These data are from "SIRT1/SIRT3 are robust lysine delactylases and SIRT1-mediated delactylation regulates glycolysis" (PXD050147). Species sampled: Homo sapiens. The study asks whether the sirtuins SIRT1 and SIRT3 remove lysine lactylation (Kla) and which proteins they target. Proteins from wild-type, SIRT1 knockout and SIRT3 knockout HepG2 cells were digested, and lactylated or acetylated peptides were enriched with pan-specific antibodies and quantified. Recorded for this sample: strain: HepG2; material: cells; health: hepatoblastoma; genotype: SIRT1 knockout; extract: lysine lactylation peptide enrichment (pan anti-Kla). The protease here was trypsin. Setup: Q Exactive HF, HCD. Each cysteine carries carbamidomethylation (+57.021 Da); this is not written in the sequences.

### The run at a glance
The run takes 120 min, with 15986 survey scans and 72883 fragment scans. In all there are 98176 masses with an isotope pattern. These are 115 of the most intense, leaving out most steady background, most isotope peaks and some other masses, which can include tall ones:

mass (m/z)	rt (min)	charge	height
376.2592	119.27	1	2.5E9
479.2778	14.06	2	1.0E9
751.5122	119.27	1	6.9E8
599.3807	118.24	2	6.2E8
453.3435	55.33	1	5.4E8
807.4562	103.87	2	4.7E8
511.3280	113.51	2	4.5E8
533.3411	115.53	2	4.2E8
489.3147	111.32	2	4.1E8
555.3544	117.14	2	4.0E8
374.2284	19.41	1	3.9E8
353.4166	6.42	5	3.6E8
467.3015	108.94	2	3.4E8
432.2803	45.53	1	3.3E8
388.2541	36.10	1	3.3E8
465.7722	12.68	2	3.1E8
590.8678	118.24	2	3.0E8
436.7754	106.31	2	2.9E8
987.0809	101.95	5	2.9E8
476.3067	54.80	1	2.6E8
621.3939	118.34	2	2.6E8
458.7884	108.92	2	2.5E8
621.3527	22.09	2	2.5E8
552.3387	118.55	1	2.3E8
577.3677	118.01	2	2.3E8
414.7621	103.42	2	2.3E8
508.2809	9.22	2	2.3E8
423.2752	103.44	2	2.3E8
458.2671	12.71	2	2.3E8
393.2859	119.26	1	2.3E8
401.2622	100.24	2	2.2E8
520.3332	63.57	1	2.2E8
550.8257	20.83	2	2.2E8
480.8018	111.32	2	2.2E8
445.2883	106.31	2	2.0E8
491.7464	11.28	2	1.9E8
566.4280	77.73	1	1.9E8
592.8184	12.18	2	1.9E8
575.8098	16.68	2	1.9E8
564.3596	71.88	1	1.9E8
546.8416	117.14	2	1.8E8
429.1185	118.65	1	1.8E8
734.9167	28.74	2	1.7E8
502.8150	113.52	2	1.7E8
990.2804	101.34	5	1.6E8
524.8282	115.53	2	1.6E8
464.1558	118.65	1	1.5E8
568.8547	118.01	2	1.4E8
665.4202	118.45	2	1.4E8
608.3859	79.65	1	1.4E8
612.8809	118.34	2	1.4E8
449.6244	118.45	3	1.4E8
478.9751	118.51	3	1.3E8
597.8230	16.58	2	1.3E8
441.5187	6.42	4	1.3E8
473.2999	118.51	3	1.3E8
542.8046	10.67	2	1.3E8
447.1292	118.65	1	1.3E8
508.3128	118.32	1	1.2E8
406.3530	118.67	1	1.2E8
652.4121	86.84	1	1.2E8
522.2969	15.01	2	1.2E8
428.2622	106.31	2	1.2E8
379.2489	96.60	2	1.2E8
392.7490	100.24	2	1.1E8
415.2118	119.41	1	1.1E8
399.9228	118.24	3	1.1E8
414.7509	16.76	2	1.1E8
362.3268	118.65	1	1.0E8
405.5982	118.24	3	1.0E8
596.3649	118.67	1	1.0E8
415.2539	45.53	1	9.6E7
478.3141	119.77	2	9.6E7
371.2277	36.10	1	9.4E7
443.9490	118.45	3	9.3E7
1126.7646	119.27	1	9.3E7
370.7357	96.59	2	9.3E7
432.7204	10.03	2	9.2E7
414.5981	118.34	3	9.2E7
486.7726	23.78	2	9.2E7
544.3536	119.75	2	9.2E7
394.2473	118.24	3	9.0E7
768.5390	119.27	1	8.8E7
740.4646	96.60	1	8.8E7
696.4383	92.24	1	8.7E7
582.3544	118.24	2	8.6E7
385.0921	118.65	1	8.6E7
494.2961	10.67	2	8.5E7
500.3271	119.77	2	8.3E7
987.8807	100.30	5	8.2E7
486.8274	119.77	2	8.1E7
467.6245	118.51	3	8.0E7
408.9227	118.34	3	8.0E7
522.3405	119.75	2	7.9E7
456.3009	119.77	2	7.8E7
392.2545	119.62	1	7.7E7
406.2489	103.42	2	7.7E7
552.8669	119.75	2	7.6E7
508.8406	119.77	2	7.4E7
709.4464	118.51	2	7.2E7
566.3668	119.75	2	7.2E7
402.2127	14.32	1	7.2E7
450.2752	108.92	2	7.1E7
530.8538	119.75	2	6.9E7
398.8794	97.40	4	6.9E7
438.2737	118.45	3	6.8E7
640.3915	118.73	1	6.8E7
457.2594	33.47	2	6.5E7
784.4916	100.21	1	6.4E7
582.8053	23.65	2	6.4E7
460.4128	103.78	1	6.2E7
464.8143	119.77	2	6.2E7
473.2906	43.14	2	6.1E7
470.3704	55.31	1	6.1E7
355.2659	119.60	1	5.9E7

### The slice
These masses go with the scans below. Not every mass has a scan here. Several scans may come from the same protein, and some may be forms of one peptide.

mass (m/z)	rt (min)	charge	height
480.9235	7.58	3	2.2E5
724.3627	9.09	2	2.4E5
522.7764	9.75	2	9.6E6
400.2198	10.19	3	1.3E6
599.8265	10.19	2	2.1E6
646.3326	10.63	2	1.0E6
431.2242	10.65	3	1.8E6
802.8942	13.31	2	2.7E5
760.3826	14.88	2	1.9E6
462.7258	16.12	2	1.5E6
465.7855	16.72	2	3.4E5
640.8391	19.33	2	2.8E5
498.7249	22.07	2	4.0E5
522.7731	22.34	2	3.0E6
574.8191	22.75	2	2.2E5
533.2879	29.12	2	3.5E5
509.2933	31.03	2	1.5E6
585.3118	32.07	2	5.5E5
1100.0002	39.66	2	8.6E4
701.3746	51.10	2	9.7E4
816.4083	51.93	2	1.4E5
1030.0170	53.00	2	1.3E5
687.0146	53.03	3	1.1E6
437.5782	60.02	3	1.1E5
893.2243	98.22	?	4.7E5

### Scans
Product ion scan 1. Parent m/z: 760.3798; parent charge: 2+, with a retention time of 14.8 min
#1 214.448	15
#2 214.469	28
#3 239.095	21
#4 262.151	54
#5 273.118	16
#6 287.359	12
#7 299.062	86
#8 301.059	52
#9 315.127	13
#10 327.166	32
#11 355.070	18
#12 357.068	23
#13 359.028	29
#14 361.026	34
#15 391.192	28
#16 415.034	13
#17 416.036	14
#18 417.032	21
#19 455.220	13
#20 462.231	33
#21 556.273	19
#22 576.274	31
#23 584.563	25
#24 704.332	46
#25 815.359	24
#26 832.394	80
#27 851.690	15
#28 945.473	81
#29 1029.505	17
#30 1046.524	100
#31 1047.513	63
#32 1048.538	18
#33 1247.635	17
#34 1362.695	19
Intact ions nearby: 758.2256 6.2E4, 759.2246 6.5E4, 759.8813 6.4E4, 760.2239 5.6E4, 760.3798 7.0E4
Candidate peptides:
- GAGSK[+72.0211]TLQQNAESR picked at isotope +1 | 0.90
Identified fragments:
  262.151 y2+
  391.192 y3+
  462.231 y4+
  576.274 y5+
  704.332 y6+
  832.394 y7+
  945.473 y8+
  1046.524 y9+
  273.118 b4+
  815.359 y7-NH3+
  1029.505 y9-NH3+
  455.220 b5-H2O+
  556.273 b6-H2O+

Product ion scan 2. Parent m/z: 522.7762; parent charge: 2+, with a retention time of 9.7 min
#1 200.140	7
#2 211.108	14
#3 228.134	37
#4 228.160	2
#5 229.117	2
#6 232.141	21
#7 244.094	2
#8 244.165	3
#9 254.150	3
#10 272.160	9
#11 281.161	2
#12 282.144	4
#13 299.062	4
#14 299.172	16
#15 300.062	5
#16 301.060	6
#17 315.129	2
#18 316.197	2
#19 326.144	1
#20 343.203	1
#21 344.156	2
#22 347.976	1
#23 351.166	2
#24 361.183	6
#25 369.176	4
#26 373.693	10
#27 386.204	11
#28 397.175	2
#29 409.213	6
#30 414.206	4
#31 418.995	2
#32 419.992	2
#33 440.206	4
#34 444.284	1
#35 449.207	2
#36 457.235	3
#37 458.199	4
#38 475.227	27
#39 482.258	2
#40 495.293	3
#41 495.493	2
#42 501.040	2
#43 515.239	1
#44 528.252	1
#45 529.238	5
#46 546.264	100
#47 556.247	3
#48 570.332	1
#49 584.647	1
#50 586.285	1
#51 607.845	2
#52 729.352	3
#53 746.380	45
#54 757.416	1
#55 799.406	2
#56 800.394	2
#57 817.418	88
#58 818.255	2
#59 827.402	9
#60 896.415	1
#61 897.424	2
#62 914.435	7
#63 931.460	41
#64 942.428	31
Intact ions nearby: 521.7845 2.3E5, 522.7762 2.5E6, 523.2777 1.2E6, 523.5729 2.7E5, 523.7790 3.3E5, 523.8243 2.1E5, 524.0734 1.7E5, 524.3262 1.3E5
Candidate peptides:
- INAK[+72.0211]ANEGR | 0.75
- something else | 0.25
Identified fragments:
  232.141 y2+
  361.183 y3+
  475.227 y4+
  546.264 y5+
  746.380 y6+
  373.693 y6++
  817.418 y7+
  409.213 y7++
  931.460 y8+
  228.134 b2+
  299.172 b3+
  344.156 y3-NH3+
  458.199 y4-NH3+
  528.252 y5-H2O+
  529.238 y5-NH3+
  729.352 y6-NH3+
  799.406 y7-H2O+
  800.394 y7-NH3+
  914.435 y8-NH3+
  211.108 b2-NH3+
  281.161 b3-H2O+
  282.144 b3-NH3+
  482.258 b4-NH3+
  200.140 a2+
  244.094 int NE
  244.165 int AK[+72.0211]-CO
  272.160 int AK[+72.0211]
  315.129 int ANE
  386.204 int NAK[+72.0211]

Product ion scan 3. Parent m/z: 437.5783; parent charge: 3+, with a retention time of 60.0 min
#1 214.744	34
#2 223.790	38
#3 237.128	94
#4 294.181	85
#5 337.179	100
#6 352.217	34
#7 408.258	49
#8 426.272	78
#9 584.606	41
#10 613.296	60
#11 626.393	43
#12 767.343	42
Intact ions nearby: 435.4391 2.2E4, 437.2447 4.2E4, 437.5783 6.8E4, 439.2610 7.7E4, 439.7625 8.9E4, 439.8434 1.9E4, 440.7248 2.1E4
Candidate peptides:
- K[+72.0211]PKLSAGFDFK picked at isotope +1 | 0.25
- KPK[+72.0211]LSAGFDFK picked at isotope +1 | 0.15
- something else | 0.60
These differ only in where the modification sits.
Identified fragments for the first candidate:
  294.181 y2+
  613.296 y5+
  426.272 b3+
  626.393 b5+
  408.258 b3-H2O+

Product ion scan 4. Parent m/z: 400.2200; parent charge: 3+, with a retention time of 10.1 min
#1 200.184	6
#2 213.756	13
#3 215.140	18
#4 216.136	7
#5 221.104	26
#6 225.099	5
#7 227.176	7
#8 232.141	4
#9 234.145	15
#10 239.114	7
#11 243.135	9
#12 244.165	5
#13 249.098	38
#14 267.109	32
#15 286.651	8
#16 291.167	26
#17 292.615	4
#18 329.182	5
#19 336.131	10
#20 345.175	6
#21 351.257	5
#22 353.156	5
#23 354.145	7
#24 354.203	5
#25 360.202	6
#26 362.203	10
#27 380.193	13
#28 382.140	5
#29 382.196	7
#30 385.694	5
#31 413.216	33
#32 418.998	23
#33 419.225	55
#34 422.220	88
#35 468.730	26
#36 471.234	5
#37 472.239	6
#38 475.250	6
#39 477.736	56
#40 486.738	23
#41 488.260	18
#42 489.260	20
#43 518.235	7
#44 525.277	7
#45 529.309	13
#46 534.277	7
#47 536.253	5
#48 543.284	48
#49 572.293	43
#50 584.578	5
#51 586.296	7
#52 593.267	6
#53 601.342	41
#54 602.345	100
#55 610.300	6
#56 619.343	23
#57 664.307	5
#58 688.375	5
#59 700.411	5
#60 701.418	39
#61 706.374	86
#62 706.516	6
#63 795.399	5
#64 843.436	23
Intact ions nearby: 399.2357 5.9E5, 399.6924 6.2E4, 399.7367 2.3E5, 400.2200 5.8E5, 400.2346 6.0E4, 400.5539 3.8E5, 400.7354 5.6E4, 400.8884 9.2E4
Candidate peptides:
- LLEHSK[+72.0211]GAGSK | 0.75
- something else | 0.25
Identified fragments:
  234.145 y2+
  291.167 y3+
  362.203 y4+
  419.225 y5+
  619.343 y6+
  706.374 y7+
  843.436 y8+
  422.220 y8++
  486.738 y9++
  543.284 y10++
  227.176 b2+
  216.136 y2-H2O+
  345.175 y4-NH3+
  413.216 y8-H2O++
  477.736 y9-H2O++
  534.277 y10-H2O++
  215.140 int LE-CO
  225.099 int HS
  239.114 int EH-CO
  243.135 int LE
  249.098 int EH-H2O
  267.109 int EH
  329.182 int K[+72.0211]GA
  380.193 int LEH

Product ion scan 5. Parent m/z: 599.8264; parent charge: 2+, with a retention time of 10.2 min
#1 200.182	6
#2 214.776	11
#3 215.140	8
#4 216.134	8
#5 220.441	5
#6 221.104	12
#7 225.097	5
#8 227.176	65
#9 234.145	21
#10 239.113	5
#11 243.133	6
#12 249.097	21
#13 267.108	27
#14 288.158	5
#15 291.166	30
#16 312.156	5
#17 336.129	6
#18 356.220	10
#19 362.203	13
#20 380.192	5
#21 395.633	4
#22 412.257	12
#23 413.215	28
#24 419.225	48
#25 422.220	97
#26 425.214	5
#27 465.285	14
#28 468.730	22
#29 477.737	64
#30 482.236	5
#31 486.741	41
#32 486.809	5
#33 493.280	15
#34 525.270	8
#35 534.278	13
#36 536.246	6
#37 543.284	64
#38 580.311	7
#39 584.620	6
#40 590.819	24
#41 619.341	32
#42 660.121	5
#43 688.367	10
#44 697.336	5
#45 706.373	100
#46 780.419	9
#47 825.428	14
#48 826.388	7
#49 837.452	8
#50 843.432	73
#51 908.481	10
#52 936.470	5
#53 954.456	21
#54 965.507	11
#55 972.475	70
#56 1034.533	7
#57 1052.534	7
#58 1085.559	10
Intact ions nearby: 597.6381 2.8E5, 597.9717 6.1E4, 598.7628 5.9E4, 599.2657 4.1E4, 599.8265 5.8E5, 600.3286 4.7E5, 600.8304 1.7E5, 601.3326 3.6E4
Candidate peptides:
- LLEHSK[+72.0211]GAGSK | 0.75
- something else | 0.25
Identified fragments:
  234.145 y2+
  291.166 y3+
  362.203 y4+
  419.225 y5+
  619.341 y6+
  706.373 y7+
  843.432 y8+
  422.220 y8++
  972.475 y9+
  486.741 y9++
  1085.559 y10+
  543.284 y10++
  227.176 b2+
  356.220 b3+
  493.280 b4+
  580.311 b5+
  780.419 b6+
  837.452 b7+
  908.481 b8+
  965.507 b9+
  1052.534 b10+
  216.134 y2-H2O+
  688.367 y7-H2O+
  825.428 y8-H2O+
  413.215 y8-H2O++
  954.456 y9-H2O+
  477.737 y9-H2O++
  534.278 y10-H2O++
  1034.533 b10-H2O+
  465.285 a4+
  590.819 precursor-H2O++
  215.140 int LE-CO
  225.097 int HS
  239.113 int EH-CO
  243.133 int LE
  249.097 int EH-H2O
  267.108 int EH
  288.158 int SK[+72.0211]
  380.192 int LEH
  425.214 int HSK[+72.0211]
  482.236 int HSK[+72.0211]G

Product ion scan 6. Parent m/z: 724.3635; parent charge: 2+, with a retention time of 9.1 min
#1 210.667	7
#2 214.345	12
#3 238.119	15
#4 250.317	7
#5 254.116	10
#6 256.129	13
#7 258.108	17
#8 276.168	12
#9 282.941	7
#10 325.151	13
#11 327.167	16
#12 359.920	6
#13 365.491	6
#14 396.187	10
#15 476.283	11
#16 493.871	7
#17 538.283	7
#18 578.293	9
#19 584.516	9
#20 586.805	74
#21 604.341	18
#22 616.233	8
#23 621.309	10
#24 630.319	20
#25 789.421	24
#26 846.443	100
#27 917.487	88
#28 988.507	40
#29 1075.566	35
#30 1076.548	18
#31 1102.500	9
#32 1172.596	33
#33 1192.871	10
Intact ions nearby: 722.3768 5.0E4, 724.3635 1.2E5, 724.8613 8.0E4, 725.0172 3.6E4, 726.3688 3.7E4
Candidate peptides:
- STSPSAAGGQQK[+72.0211]TR | 0.75
- something else | 0.25
Identified fragments:
  276.168 y2+
  476.283 y3+
  604.341 y4+
  789.421 y6+
  846.443 y7+
  917.487 y8+
  988.507 y9+
  1075.566 y10+
  538.283 y10++
  1172.596 y11+
  586.805 y11++
  630.319 y12++
  578.293 y11-NH3++
  621.309 y12-H2O++
  258.108 b3-H2O+
  238.119 int PSA-H2O
  256.129 int PSA
  327.167 int PSAA

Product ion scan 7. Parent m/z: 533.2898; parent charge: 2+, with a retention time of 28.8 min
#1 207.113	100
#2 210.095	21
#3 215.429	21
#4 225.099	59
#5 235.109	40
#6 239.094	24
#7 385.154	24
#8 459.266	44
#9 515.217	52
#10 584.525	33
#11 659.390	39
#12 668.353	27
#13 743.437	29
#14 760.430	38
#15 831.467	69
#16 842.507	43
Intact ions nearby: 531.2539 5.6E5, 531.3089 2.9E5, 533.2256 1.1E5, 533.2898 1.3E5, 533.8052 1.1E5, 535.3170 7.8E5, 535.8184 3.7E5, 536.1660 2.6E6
Candidate peptides:
- SFATK[+72.0211]ANVR | 0.75
- something else | 0.25
Identified fragments:
  459.266 y4+
  659.390 y5+
  760.430 y6+
  831.467 y7+
  235.109 b2+
  207.113 a2+

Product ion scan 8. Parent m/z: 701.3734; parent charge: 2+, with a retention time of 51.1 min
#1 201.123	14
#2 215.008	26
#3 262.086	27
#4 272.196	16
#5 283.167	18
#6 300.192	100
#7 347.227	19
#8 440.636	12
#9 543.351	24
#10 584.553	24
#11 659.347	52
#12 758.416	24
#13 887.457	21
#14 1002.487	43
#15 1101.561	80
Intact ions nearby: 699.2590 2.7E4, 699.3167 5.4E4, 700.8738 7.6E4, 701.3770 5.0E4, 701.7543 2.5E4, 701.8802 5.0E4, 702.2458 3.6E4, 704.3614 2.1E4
Candidate peptides:
- VK[+72.0211]VDEVGGEALGR picked at isotope +1 | 0.40
- something else | 0.60
Identified fragments:
  659.347 y7+
  758.416 y8+
  887.457 y9+
  1002.487 y10+
  1101.561 y11+
  300.192 b2+
  283.167 b2-NH3+
  272.196 a2+

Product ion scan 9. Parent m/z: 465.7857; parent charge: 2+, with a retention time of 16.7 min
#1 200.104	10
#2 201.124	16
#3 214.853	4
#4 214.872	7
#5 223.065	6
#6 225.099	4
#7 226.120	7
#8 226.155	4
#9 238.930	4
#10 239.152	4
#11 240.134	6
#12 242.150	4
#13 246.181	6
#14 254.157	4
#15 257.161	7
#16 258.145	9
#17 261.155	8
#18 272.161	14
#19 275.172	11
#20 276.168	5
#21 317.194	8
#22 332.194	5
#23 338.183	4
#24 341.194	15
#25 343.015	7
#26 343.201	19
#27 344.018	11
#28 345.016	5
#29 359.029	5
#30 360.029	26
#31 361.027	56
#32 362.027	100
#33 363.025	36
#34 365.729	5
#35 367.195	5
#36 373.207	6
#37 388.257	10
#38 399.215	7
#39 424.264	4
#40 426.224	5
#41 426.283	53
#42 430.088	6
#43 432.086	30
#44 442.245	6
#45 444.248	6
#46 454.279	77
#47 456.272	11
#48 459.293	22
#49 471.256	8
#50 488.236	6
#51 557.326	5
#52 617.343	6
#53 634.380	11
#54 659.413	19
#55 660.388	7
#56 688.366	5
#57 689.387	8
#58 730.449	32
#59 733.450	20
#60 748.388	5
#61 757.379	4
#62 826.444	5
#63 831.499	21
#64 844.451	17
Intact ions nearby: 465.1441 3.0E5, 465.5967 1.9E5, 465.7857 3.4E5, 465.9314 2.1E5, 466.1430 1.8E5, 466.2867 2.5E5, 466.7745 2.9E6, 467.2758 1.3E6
Candidate peptides:
- VTAK[+72.0211]ALQK | 0.75
- something else | 0.25
Identified fragments:
  275.172 y2+
  388.257 y3+
  459.293 y4+
  659.413 y5+
  730.449 y6+
  365.729 y6++
  831.499 y7+
  201.124 b2+
  272.161 b3+
  257.161 y2-H2O+
  258.145 y2-NH3+

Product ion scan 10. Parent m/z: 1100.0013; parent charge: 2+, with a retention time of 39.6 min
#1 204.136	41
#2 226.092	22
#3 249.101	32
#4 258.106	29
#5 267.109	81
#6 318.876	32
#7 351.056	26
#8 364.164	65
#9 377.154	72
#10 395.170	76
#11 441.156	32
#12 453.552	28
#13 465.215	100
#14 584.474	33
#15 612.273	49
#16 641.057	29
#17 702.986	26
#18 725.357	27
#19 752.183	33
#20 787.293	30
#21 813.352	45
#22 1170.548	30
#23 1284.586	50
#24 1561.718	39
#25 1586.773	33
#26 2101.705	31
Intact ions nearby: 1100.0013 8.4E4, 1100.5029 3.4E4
Candidate peptides:
- EHQM[+15.9949]AK[+72.0211]TGGTQTDLFTCGK picked at isotope +1 | 0.90
Identified fragments:
  204.136 y2+
  364.164 y3+
  465.215 y4+
  612.273 y5+
  725.357 y6+
  1170.548 y10+
  1284.586 y12+
  267.109 b2+
  395.170 b3+
  813.352 b6+
  249.101 b2-H2O+
  377.154 b3-H2O+

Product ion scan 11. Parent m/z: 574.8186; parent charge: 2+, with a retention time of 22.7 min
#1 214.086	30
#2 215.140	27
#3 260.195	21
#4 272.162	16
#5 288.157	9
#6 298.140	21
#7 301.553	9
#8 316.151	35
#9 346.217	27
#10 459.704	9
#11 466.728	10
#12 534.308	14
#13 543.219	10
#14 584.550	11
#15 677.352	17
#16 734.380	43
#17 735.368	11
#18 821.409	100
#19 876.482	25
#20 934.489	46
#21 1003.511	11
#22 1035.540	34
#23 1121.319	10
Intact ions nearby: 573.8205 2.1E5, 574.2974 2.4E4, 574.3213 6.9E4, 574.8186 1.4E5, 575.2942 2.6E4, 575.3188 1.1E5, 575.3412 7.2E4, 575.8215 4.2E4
Candidate peptides:
- ITLSGTNSK[+72.0211]R | 0.75
- something else | 0.25
Identified fragments:
  677.352 y5+
  734.380 y6+
  821.409 y7+
  934.489 y8+
  1035.540 y9+
  215.140 b2+
  288.157 int SK[+72.0211]

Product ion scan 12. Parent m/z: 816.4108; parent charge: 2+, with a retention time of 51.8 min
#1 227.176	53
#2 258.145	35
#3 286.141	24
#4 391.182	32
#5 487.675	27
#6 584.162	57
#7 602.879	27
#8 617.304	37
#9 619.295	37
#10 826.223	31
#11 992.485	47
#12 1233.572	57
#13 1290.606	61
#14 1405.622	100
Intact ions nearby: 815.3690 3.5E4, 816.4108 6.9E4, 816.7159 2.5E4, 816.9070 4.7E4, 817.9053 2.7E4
Candidate peptides:
- LLDGPSTEK[+72.0211]DLDEK | 0.40
- something else | 0.60
Identified fragments:
  391.182 y3+
  619.295 y5+
  1233.572 y10+
  617.304 y10++
  1290.606 y11+
  1405.622 y12+
  227.176 b2+
  258.145 y2-H2O+
  286.141 int LDG

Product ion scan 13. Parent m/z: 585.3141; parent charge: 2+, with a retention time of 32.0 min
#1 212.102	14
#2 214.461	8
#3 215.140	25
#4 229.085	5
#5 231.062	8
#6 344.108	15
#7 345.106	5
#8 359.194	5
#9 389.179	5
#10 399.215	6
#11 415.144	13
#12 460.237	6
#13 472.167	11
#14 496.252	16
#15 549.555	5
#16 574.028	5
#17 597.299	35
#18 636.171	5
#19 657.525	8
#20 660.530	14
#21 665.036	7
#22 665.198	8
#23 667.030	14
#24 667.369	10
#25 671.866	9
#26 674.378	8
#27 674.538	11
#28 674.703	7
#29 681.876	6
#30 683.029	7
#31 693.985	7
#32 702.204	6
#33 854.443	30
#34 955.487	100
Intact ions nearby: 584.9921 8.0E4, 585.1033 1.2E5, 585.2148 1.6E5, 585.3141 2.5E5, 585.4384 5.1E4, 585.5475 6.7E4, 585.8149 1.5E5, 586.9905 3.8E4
Candidate peptides:
- TITGK[+72.0211]TFSSR | 0.75
- something else | 0.25
Identified fragments:
  496.252 y4+
  597.299 y5+
  399.215 y6++
  854.443 y7+
  955.487 y8+
  215.140 b2+
  674.378 b6+
  359.194 int TGK[+72.0211]

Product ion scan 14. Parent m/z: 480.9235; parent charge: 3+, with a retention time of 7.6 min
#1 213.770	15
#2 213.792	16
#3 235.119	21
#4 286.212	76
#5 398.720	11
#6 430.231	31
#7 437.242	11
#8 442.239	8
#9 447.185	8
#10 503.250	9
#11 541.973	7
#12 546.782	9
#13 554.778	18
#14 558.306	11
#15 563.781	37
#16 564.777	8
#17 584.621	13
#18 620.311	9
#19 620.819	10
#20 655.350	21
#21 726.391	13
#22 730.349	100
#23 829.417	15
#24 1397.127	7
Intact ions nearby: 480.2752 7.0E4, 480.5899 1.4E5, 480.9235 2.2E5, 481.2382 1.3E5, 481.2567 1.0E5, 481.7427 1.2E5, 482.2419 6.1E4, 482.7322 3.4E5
Candidate peptides:
- K[+72.0211]LDGASHTKPGEK picked at isotope +1 | 0.40
- something else | 0.60
Identified fragments:
  430.231 y4+
  398.720 y7++
  442.239 y8++
  563.781 y11++
  554.778 y11-H2O++
  235.119 b4-NH3++
  286.212 a2+

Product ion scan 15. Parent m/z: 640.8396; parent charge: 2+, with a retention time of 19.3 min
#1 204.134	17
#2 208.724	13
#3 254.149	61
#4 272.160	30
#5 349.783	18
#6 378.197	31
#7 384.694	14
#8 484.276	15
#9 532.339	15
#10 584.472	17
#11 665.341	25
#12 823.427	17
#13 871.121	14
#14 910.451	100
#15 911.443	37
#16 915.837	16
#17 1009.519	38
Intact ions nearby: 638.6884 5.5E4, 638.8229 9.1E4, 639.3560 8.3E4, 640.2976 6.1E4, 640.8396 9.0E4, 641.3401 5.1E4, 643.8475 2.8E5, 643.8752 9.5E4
Candidate peptides:
- ASLVSSASK[+72.0211]SSGK | 0.75
- something else | 0.25
Identified fragments:
  204.134 y2+
  378.197 y4+
  665.341 y6+
  823.427 y8+
  910.451 y9+
  1009.519 y10+
  272.160 b3+
  254.149 b3-H2O+

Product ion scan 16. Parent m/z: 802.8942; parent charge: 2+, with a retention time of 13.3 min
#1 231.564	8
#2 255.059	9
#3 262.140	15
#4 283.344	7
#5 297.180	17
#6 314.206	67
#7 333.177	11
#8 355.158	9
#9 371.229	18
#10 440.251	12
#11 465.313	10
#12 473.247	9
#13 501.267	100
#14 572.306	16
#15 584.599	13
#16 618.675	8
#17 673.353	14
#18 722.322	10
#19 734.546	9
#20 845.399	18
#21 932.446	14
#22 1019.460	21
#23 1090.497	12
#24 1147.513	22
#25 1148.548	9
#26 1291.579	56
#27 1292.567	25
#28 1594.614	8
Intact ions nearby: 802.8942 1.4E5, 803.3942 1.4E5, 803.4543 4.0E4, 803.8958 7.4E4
Candidate peptides:
- LK[+72.0211]GSGASSGDTAPAADK | 0.90
Identified fragments:
  262.140 y2+
  333.177 y3+
  501.267 y5+
  572.306 y6+
  845.399 y9+
  1019.460 y11+
  1090.497 y12+
  1147.513 y13+
  1291.579 y15+
  314.206 b2+
  371.229 b3+
  673.353 b7+
  932.446 b10+
  297.180 b2-NH3+
  440.251 b4-H2O+

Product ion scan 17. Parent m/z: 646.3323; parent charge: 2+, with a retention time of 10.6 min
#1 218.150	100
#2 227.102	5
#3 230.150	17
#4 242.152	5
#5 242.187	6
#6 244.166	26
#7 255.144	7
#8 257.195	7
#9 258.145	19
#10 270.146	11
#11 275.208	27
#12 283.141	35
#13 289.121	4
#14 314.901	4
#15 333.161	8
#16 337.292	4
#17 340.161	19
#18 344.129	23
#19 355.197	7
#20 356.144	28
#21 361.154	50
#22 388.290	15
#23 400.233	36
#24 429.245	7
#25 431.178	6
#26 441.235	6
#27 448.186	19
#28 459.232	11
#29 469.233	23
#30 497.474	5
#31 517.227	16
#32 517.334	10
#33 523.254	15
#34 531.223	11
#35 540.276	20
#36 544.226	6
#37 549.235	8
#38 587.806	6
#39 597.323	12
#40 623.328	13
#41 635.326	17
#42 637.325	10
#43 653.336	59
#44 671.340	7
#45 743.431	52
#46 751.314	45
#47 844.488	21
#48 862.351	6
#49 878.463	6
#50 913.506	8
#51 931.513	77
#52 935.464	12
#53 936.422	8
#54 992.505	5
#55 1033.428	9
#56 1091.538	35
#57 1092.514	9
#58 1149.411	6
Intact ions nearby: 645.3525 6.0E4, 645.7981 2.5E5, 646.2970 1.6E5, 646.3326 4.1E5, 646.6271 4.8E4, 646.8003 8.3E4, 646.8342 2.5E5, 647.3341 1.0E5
Candidate peptides:
- K[+72.0211]CSTPEEIKK | 0.75
- something else | 0.25
Identified fragments:
  275.208 y2+
  388.290 y3+
  517.334 y4+
  743.431 y6+
  931.513 y8+
  1091.538 y9+
  361.154 b2+
  448.186 b3+
  549.235 b4+
  257.195 y2-H2O+
  913.506 y8-H2O+
  344.129 b2-NH3+
  531.223 b4-H2O+
  333.161 a2+
  637.325 precursor-H2O++
  356.144 int PEE
  469.233 int PEEI
  597.323 int PEEIK

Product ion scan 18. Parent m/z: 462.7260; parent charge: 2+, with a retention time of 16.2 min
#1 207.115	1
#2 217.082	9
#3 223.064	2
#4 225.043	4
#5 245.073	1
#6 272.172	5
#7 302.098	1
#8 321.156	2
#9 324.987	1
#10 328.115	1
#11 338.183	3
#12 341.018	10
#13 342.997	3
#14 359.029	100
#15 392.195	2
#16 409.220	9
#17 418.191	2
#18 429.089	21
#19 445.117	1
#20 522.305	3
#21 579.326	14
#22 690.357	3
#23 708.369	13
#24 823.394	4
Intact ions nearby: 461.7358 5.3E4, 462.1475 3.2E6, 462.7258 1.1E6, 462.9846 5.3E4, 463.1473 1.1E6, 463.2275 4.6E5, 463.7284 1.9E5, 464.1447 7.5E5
Candidate peptides:
- TDEGIAYR | 0.99
Identified fragments:
  338.183 y2+
  409.220 y3+
  522.305 y4+
  579.326 y5+
  708.369 y6+
  823.394 y7+
  217.082 b2+
  321.156 y2-NH3+
  392.195 y3-NH3+
  690.357 y6-H2O+
  328.115 b3-H2O+
  302.098 int DEG

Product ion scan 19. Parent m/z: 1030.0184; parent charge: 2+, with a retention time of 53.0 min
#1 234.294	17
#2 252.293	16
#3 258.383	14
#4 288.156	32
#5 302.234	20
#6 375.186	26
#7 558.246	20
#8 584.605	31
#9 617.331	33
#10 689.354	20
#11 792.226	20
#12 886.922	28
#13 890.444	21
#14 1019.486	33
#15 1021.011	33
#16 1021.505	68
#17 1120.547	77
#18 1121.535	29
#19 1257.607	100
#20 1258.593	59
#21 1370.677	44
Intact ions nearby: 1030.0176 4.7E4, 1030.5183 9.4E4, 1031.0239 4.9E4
Candidate peptides:
- SK[+72.0211]SNSLIHTECLSQVQR | 0.90
Identified fragments:
  617.331 y5+
  890.444 y7+
  1019.486 y8+
  1120.547 y9+
  1257.607 y10+
  1370.677 y11+
  288.156 b2+
  375.186 b3+
  689.354 b6+
  558.246 b5-H2O+
  1021.011 precursor-H2O++
  1021.505 precursor-NH3++

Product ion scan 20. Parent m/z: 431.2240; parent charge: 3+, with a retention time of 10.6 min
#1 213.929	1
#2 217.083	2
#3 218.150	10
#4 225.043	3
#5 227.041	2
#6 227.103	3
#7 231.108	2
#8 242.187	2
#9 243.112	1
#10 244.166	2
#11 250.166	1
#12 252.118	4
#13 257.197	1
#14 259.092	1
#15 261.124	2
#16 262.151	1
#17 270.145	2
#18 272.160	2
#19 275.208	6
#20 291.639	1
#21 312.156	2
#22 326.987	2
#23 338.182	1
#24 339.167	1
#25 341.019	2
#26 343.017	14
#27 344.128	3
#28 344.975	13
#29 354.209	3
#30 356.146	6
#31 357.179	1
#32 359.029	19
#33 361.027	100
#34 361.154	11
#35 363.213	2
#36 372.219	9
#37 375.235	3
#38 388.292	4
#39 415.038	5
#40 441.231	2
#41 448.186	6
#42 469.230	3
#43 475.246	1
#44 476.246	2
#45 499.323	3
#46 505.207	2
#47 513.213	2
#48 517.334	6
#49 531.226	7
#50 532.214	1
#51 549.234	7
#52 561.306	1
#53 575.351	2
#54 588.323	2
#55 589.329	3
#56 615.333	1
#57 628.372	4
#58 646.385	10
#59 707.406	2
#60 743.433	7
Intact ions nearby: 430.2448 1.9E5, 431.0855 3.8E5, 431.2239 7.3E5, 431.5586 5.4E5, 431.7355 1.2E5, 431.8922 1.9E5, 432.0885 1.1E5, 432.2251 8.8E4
Candidate peptides:
- K[+72.0211]CSTPEEIKK | 0.75
- something else | 0.25
Identified fragments:
  275.208 y2+
  388.292 y3+
  517.334 y4+
  646.385 y5+
  743.433 y6+
  372.219 y6++
  361.154 b2+
  448.186 b3+
  549.234 b4+
  257.197 y2-H2O+
  499.323 y4-H2O+
  250.166 y4-H2O++
  628.372 y5-H2O+
  363.213 y6-H2O++
  344.128 b2-NH3+
  531.226 b4-H2O+
  356.146 int PEE
  469.230 int PEEI

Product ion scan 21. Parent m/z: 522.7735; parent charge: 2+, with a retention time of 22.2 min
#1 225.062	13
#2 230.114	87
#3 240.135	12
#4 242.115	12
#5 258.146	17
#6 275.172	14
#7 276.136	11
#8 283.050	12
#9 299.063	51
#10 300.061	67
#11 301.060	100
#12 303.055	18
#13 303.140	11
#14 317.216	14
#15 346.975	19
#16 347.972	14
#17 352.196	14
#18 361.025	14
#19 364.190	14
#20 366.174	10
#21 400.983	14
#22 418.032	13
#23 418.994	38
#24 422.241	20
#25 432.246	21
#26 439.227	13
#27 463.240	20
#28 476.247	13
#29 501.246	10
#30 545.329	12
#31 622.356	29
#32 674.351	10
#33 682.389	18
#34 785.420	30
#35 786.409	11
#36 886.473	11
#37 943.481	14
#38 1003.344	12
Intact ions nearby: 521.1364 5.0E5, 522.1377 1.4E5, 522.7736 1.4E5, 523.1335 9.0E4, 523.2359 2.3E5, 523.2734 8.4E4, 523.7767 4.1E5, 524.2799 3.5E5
Candidate peptides:
- TGTYK[+72.0211]FQK | 0.90
Identified fragments:
  275.172 y2+
  422.241 y3+
  622.356 y4+
  785.420 y5+
  886.473 y6+
  943.481 y7+
  258.146 y2-NH3+
  463.240 y7-H2O++
  242.115 b3-H2O+

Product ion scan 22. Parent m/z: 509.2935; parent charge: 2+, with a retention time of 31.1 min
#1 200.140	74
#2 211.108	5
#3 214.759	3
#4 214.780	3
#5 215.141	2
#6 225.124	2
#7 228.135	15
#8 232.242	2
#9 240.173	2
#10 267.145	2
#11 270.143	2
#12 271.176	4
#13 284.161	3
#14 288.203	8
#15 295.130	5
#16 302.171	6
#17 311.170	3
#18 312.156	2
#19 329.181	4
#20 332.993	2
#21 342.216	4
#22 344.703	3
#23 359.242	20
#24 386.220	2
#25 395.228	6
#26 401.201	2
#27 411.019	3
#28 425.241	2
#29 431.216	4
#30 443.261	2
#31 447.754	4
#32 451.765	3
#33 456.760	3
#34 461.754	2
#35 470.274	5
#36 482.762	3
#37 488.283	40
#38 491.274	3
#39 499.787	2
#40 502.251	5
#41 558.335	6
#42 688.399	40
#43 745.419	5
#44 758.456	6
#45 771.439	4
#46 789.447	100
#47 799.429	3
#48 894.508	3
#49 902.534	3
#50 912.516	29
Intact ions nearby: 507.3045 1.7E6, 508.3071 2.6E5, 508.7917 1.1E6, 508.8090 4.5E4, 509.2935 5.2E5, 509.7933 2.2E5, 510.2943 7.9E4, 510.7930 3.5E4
Candidate peptides:
- NLTK[+72.0211]EAIR picked at isotope +1 | 0.90
Identified fragments:
  288.203 y2+
  359.242 y3+
  488.283 y4+
  688.399 y5+
  344.703 y5++
  789.447 y6+
  395.228 y6++
  902.534 y7+
  451.765 y7++
  228.135 b2+
  329.181 b3+
  271.176 y2-NH3+
  342.216 y3-NH3+
  470.274 y4-H2O+
  771.439 y6-H2O+
  386.220 y6-H2O++
  443.261 y7-NH3++
  211.108 b2-NH3+
  311.170 b3-H2O+
  312.156 b3-NH3+
  200.140 a2+
  499.787 precursor-H2O++
  215.141 int LT
  284.161 int TK[+72.0211]-H2O
  302.171 int TK[+72.0211]
  401.201 int K[+72.0211]EA
  431.216 int TK[+72.0211]E
  502.251 int TK[+72.0211]EA

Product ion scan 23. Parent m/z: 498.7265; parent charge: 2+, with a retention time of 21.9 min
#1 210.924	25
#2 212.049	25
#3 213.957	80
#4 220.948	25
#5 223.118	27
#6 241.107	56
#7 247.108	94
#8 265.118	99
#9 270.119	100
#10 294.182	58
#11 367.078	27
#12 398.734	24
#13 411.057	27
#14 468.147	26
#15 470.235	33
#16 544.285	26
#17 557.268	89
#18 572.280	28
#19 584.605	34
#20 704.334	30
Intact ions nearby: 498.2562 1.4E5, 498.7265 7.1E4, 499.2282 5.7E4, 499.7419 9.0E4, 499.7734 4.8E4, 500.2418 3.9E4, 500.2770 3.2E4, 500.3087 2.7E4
Candidate peptides:
- EYFSK[+72.0211]HN | 0.90
Identified fragments:
  270.119 y2+
  470.235 y3+
  557.268 y4+
  704.334 y5+
  265.118 a2+
  572.280 int FSK[+72.0211]H

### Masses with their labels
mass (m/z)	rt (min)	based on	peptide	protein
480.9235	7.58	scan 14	K[+72.0211]LDGASHTKPGEK picked at isotope +1 (only a guess)	CLSPN, if the peptide is right
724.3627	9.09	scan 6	STSPSAAGGQQK[+72.0211]TR (uncertain)	ZNF800, if the peptide is right
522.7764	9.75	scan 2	INAK[+72.0211]ANEGR (uncertain)	BAG2, if the peptide is right
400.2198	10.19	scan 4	LLEHSK[+72.0211]GAGSK (uncertain)	BAG2, if the peptide is right
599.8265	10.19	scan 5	LLEHSK[+72.0211]GAGSK (uncertain)	BAG2, if the peptide is right
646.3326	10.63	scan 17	K[+72.0211]CSTPEEIKK (uncertain)	DSTN, if the peptide is right
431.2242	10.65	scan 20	K[+72.0211]CSTPEEIKK (uncertain)	DSTN, if the peptide is right
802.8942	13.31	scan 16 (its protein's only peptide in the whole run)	LK[+72.0211]GSGASSGDTAPAADK	ALG9 (rests on one peptide)
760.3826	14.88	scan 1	GAGSK[+72.0211]TLQQNAESR picked at isotope +1	BAG2
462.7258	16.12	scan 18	TDEGIAYR	PRDX2
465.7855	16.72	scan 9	VTAK[+72.0211]ALQK (uncertain)	CLSPN, if the peptide is right
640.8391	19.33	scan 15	ASLVSSASK[+72.0211]SSGK (uncertain)	CLSPN, if the peptide is right
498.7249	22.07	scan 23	EYFSK[+72.0211]HN	PRDX2
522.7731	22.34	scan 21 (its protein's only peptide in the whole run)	TGTYK[+72.0211]FQK	SLC27A4 (rests on one peptide)
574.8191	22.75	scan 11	ITLSGTNSK[+72.0211]R (uncertain)	ZNF800, if the peptide is right
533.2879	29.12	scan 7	SFATK[+72.0211]ANVR (uncertain)	ZNF800, if the peptide is right
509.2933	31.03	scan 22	NLTK[+72.0211]EAIR picked at isotope +1	TCEA1
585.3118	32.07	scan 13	TITGK[+72.0211]TFSSR (uncertain)	ARPC2, if the peptide is right
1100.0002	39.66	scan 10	EHQM[+15.9949]AK[+72.0211]TGGTQTDLFTCGK picked at isotope +1	TCEA1
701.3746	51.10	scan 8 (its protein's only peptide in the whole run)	VK[+72.0211]VDEVGGEALGR picked at isotope +1 (only a guess)	Hemoglobin fetal subunit beta (P02081) of Bos taurus (or a close relative), a contaminant, if the peptide is right (rests on one peptide)
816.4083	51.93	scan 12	LLDGPSTEK[+72.0211]DLDEK (only a guess)	TCEA1, if the peptide is right
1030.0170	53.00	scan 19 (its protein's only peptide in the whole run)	SK[+72.0211]SNSLIHTECLSQVQR	ORC4 (rests on one peptide)
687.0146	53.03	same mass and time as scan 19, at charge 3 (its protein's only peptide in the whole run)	SK[+72.0211]SNSLIHTECLSQVQR	ORC4 (rests on one peptide)
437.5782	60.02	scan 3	K[+72.0211]PKLSAGFDFK picked at isotope +1 (only a guess)	ZNF800, if the peptide is right
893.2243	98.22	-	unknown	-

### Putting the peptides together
- Scans 10 and 22: 2 peptides of Transcription elongation factor A protein 1 (TCEA1, P23193). These scans cover residues 239-265 of its 301 residues. Scan 12 may belong here too.
- Scans 18 and 23: 2 peptides of Peroxiredoxin-2 (PRDX2, P32119). These scans cover residues 120-127 and 192-198 of its 198 residues.